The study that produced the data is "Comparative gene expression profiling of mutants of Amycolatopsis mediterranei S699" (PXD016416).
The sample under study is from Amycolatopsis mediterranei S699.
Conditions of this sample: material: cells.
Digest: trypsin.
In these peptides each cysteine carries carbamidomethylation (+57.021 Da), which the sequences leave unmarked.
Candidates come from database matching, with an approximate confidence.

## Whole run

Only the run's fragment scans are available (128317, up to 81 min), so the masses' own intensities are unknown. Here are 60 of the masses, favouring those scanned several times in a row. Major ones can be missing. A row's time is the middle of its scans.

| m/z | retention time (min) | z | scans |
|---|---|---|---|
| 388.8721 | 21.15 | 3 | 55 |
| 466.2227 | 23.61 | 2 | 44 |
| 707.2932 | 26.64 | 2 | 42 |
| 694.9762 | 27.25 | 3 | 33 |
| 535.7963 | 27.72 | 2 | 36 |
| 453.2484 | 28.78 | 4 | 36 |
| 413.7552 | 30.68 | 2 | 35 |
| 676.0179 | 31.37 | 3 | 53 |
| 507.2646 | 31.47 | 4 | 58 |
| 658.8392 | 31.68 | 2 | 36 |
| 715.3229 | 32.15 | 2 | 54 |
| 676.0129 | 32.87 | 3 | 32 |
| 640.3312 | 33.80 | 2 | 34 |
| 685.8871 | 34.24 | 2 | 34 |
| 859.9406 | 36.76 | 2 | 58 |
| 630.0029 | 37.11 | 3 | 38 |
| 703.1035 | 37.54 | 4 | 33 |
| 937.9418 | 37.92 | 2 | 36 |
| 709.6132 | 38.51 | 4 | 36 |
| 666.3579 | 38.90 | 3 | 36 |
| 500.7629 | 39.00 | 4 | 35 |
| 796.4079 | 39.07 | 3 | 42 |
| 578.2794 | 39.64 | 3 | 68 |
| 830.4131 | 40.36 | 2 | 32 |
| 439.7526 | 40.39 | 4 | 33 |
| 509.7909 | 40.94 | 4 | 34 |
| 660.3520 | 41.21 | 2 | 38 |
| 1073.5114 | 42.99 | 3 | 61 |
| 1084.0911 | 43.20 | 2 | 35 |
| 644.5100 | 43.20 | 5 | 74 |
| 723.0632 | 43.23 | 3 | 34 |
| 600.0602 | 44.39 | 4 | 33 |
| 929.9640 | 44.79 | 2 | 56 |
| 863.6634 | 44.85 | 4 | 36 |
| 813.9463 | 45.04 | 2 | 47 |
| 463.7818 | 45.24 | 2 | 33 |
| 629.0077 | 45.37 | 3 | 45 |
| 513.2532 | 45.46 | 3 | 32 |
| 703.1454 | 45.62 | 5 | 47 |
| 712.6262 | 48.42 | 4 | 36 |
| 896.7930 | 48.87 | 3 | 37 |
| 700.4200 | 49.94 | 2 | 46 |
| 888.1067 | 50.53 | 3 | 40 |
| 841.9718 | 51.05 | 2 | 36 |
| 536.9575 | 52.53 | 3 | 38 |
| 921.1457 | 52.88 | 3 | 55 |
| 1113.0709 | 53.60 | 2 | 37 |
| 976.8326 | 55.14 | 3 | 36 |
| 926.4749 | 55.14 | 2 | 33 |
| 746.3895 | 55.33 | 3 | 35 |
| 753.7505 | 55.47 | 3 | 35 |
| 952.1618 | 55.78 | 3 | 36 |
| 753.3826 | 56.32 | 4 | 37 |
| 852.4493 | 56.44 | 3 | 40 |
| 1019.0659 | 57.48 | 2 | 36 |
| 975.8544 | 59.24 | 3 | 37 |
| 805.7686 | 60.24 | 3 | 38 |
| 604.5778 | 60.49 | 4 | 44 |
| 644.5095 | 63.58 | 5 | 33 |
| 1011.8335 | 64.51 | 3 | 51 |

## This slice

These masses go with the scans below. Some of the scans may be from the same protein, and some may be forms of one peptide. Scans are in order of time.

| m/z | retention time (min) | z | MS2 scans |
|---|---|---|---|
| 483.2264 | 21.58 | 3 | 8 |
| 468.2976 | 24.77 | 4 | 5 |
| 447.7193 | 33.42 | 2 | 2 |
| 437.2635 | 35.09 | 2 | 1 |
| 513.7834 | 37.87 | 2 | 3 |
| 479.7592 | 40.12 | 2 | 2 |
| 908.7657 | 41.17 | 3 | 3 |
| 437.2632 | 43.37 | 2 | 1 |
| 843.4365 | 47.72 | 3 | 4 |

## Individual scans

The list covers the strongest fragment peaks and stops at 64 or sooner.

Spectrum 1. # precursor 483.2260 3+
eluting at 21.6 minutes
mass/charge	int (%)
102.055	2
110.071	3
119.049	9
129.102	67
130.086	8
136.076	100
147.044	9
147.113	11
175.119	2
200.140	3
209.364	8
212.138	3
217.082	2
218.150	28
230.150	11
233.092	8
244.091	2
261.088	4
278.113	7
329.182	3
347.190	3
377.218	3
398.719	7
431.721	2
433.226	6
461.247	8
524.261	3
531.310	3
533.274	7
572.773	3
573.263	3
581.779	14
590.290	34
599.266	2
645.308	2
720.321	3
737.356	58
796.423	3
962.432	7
Annotation: none made
Sequences that fit: no confident match

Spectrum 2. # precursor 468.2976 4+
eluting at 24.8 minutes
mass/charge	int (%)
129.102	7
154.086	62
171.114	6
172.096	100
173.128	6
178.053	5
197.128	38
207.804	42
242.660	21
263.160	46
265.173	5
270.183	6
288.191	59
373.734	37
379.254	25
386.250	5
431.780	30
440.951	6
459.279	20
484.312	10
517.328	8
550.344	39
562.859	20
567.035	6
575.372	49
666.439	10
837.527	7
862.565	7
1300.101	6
Annotation: none made
Sequences that fit: unidentified

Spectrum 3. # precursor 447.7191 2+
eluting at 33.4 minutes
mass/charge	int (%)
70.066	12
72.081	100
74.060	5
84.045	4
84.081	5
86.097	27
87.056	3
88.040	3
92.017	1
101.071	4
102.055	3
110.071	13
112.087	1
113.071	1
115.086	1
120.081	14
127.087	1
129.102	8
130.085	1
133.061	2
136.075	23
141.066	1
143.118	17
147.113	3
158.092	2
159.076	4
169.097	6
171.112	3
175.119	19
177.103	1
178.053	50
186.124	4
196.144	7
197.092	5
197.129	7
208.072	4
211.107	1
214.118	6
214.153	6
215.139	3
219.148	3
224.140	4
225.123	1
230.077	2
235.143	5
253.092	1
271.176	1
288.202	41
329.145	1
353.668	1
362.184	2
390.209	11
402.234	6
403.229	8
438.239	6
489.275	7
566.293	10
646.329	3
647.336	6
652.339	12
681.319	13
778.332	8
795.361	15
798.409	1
Annotation:
* 175.12 = y1+ +R
* 288.20 = y2+ +I
* 403.23 = y3+ +D
* 566.29 = y4+ +Y
* 681.32 = y5+ +D
* 795.36 = y6+ +N
* 214.12 = b2+ +VN
* 329.15 = b3+ +D
* 158.09 = y1-NH3+
* 271.18 = y2-NH3+
* 778.33 = y6-NH3+
* 197.09 = b2-NH3+
* 186.12 = a2+
* 230.08 = int(ND)
* 72.08 = V immonium
* 86.10 = L/I immonium
* 87.06 = N immonium
* 88.04 = D immonium
* 112.09 = R-NH3 immonium
* 136.08 = Y immonium
Sequences that fit:
1. VNDYDIR, probability 0.99

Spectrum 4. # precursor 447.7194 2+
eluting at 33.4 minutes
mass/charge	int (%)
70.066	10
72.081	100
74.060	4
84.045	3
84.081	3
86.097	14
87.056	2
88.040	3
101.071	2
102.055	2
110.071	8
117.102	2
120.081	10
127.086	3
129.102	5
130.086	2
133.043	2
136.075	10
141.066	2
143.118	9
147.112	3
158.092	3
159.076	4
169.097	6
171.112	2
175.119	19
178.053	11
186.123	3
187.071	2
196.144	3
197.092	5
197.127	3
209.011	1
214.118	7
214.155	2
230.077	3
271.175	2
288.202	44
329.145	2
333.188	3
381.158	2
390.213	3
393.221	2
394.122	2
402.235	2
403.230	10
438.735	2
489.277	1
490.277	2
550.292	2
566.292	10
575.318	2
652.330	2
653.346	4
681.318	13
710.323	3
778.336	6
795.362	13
Same precursor as scan 3 and at about the same time. The peaks in common include scan 3's b2+, b3+, y1+, y2+, y3+, y4+, y5+ and y6+.
Annotation:
* 175.12 = y1+ +R
* 288.20 = y2+ +I
* 403.23 = y3+ +D
* 566.29 = y4+ +Y
* 681.32 = y5+ +D
* 795.36 = y6+ +N
* 214.12 = b2+ +VN
* 329.15 = b3+ +D
* 158.09 = y1-NH3+
* 271.18 = y2-NH3+
* 778.34 = y6-NH3+
* 197.09 = b2-NH3+
* 186.12 = a2+
* 230.08 = int(ND)
* 394.12 = int(DYD)
* 72.08 = V immonium
* 86.10 = L/I immonium
* 87.06 = N immonium
* 88.04 = D immonium
* 136.08 = Y immonium
Sequences that fit:
1. VNDYDIR, probability 0.99

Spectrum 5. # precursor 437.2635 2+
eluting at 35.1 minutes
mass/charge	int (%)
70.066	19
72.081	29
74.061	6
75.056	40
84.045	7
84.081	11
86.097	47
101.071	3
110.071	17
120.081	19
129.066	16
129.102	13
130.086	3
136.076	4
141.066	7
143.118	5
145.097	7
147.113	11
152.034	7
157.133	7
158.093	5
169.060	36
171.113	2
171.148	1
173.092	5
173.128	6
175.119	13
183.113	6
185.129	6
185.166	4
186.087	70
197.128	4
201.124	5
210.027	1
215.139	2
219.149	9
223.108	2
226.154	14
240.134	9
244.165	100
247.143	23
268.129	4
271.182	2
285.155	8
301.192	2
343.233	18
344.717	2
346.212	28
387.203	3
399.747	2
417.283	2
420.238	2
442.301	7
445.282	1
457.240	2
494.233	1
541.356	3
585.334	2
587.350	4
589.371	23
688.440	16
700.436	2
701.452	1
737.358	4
Annotation:
* 147.11 = y1+ +K
* 244.17 = y2+ +P
* 343.23 = y3+ +V
* 442.30 = y4+ +V
* 589.37 = y5+ +F
* 688.44 = y6+ +V
* 186.09 = b2+ +GQ
* 285.16 = b3+ +V
* 129.10 = y1-H2O+
* 130.09 = y1-NH3+
* 226.15 = y2-H2O+
* 169.06 = b2-NH3+
* 268.13 = b3-NH3+
* 158.09 = a2+
* 197.13 = int(VP)
* 219.15 = int(VF-CO)
* 247.14 = int(VF)
* 346.21 = int(VFV)
* 445.28 = int(VFVV)
* 70.07 = P immonium
* 72.08 = V immonium
* 84.05 = Q-NH3 immonium
* 84.08 = K-NH3 immonium
* 101.07 = Q immonium
* 120.08 = F immonium
Sequences that fit:
1. GQVFVVPK, probability 0.99

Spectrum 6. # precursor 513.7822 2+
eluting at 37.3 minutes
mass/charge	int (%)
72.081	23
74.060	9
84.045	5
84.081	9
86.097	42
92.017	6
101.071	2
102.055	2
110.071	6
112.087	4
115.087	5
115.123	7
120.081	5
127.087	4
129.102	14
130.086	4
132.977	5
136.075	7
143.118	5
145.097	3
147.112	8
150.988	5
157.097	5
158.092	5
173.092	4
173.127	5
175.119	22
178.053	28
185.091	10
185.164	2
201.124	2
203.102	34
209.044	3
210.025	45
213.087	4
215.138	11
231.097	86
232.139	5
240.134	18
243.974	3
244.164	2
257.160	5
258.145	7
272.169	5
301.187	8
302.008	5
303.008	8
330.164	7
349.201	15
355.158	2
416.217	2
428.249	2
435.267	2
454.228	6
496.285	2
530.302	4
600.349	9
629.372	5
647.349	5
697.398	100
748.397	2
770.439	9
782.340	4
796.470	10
Annotation:
* 175.12 = y1+ +R
* 257.16 = y4++ +PQL
* 600.35 = y5+ +S
* 697.40 = y6+ +P
* 349.20 = y6++
* 796.47 = y7+ +V
* 231.10 = b2+ +TE
* 330.16 = b3+ +V
* 158.09 = y1-NH3+
* 496.29 = y4-NH3+
* 213.09 = b2-H2O+
* 74.06 = a1+
* 203.10 = a2+
* 157.10 = int(PS-CO)
* 185.09 = int(PS)
* 72.08 = V immonium
* 84.05 = E-H2O immonium
* 86.10 = L/I immonium
* 101.07 = Q immonium
* 102.06 = E immonium
* 112.09 = R-NH3 immonium
Sequences that fit:
1. TEVPSPQLR, probability 0.99

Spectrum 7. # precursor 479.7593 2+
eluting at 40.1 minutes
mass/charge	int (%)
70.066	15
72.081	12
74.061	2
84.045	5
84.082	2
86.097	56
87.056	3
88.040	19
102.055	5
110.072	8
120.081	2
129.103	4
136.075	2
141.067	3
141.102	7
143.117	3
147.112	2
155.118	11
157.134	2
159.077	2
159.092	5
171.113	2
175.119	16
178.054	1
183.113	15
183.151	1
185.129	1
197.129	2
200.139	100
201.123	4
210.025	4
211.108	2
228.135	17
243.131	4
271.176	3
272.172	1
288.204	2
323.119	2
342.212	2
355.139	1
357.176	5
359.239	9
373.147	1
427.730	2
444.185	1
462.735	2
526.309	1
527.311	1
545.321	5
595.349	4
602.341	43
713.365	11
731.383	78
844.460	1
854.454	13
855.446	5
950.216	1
Annotation:
* 175.12 = y1+ +R
* 288.20 = y2+ +I
* 359.24 = y3+ +A
* 545.32 = y4+ +W
* 602.34 = y5+ +G
* 731.38 = y6+ +E
* 844.46 = y7+ +I
* 228.14 = b2+ +NI
* 357.18 = b3+ +E
* 271.18 = y2-NH3+
* 342.21 = y3-NH3+
* 527.31 = y4-H2O+
* 713.37 = y6-H2O+
* 211.11 = b2-NH3+
* 87.06 = a1+
* 200.14 = a2+
* 157.13 = int(AI-CO)
* 185.13 = int(AI)
* 243.13 = int(IE)
* 444.19 = int(EGWA)
* 84.05 = E-H2O immonium
* 86.10 = L/I immonium
* 102.06 = E immonium
* 159.09 = W immonium
Sequences that fit:
1. NIEGWAIR, probability 0.99

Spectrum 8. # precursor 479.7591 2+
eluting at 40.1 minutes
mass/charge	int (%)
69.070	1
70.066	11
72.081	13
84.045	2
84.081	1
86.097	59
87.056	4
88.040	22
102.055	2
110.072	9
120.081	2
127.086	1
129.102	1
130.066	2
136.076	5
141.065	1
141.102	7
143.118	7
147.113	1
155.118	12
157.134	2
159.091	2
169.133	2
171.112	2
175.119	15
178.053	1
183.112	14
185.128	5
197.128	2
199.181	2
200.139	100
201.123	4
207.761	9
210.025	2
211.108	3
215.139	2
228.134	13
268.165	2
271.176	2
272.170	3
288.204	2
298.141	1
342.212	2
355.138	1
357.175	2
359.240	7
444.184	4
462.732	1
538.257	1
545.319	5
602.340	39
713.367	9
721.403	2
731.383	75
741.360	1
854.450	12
The same precursor as scan 7 and at about the same time. Shared peaks include scan 7's b2+, b3+, y1+, y2+, y3+, y4+, y5+ and y6+.
Annotation:
* 175.12 = y1+ +R
* 288.20 = y2+ +I
* 359.24 = y3+ +A
* 545.32 = y4+ +W
* 602.34 = y5+ +G
* 731.38 = y6+ +E
* 228.13 = b2+ +NI
* 357.18 = b3+ +E
* 271.18 = y2-NH3+
* 342.21 = y3-NH3+
* 713.37 = y6-H2O+
* 211.11 = b2-NH3+
* 87.06 = a1+
* 200.14 = a2+
* 157.13 = int(AI-CO)
* 185.13 = int(AI)
* 444.18 = int(EGWA)
* 84.05 = E-H2O immonium
* 86.10 = L/I immonium
* 102.06 = E immonium
* 159.09 = W immonium
Sequences that fit:
1. NIEGWAIR, probability 0.99

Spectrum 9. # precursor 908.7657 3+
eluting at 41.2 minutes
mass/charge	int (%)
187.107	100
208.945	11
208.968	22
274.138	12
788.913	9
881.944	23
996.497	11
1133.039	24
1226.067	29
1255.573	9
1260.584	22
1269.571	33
Annotation:
* 187.11 = y2+ +PA
* 274.14 = y3+ +S
* 788.91 = b16++
* 881.94 = b18++ +AD
* 996.50 = b21++ +SAA
* 1133.04 = b24++ +GTD
* 1226.07 = b26++ +GE
* 1269.57 = b27++ +S
* 1260.58 = b27-H2O++
Sequences that fit:
1. RRPGTPAAEAAQAALDADSAAGTDGESPA, probability 0.60

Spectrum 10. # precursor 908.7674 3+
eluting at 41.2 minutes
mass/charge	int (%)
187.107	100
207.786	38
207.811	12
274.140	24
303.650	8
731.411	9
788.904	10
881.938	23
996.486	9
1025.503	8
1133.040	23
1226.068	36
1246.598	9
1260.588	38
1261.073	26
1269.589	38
Annotation:
* 187.11 = y2+ +PA
* 274.14 = y3+ +S
* 731.41 = b15++
* 788.90 = b16++ +D
* 881.94 = b18++ +AD
* 996.49 = b21++ +SAA
* 1133.04 = b24++ +GTD
* 1226.07 = b26++ +GE
* 1269.59 = b27++ +S
* 1260.59 = b27-H2O++
* 1261.07 = b27-NH3++
Sequences that fit:
1. RRPGTPAAEAAQAALDADSAAGTDGESPA, probability 0.90

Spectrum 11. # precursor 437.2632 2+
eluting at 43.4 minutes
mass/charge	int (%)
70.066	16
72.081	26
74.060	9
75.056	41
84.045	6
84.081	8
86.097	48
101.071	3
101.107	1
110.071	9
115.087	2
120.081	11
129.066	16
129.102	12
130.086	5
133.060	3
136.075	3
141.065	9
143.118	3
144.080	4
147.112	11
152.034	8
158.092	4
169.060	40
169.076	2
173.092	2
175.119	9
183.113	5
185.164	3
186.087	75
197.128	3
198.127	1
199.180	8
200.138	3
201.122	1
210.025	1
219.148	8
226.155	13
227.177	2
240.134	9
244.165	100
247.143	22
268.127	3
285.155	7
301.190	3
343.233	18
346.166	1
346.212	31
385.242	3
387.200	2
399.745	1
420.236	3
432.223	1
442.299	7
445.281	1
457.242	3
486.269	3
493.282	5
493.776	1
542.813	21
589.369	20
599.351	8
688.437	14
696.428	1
The same precursor as scan 5, but 8 min later. Recurring here: scan 5's b2+, b3+, y1+, y2+, y3+, y4+, y5+ and y6+.
Annotation:
* 147.11 = y1+ +K
* 244.17 = y2+ +P
* 343.23 = y3+ +V
* 442.30 = y4+ +V
* 589.37 = y5+ +F
* 688.44 = y6+ +V
* 186.09 = b2+ +GQ
* 285.16 = b3+ +V
* 432.22 = b4+ +F
* 129.10 = y1-H2O+
* 130.09 = y1-NH3+
* 226.16 = y2-H2O+
* 169.06 = b2-NH3+
* 268.13 = b3-NH3+
* 158.09 = a2+
* 197.13 = int(VP)
* 219.15 = int(VF-CO)
* 247.14 = int(VF)
* 346.21 = int(VFV)
* 445.28 = int(VFVV)
* 70.07 = P immonium
* 72.08 = V immonium
* 84.05 = Q-NH3 immonium
* 84.08 = K-NH3 immonium
* 101.07 = Q immonium
* 101.11 = K immonium
* 120.08 = F immonium
Sequences that fit:
1. GQVFVVPK, probability 0.99

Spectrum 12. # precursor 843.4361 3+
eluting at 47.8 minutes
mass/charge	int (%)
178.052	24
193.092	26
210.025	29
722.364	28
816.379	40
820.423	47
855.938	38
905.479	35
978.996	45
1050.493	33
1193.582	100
Annotation:
* 1193.58 = y13+
* 722.36 = y15++ +HI
* 820.42 = y17++ +PV
* 855.94 = y18++ +A
* 905.48 = y19++ +V
* 979.00 = y20++ +F
Sequences that fit:
1. LGADNTFVAPVHIGDGAYSGAGAVIR, probability 0.60

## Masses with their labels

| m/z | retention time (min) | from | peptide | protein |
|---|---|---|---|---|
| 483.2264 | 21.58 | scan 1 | unassigned | - |
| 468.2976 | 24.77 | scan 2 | unassigned | - |
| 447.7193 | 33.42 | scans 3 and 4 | VNDYDIR | Cupin 2 domain-containing protein (A0A9R0P4T7) |
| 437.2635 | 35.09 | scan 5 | GQVFVVPK | Cupin 2 domain-containing protein (A0A9R0P4T7) |
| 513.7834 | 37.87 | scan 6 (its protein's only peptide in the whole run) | TEVPSPQLR | DUF1707 domain-containing protein (A0A9R0NRT3) (rests on one peptide) |
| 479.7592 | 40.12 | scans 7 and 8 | NIEGWAIR | glmU |
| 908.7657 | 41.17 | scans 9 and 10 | RRPGTPAAEAAQAALDADSAAGTDGESPA | glmU |
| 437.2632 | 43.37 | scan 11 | GQVFVVPK | Cupin 2 domain-containing protein (A0A9R0P4T7) |
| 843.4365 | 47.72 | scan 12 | LGADNTFVAPVHIGDGAYSGAGAVIR (uncertain) | glmU, if the peptide is right |

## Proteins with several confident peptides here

- Scans 3, 4, 5 and 11: 2 peptides of Cupin 2 domain-containing protein (RAM_39305, A0A9R0P4T7). These scans cover residues 28-34 and 78-85 of its 129 residues.
- Scans 7, 8 and 10: 2 peptides of Bifunctional protein GlmU (glmU, A0A9R0P624). These scans cover residues 454-490 of its 490 residues. Scans 9 and 12 may belong here too.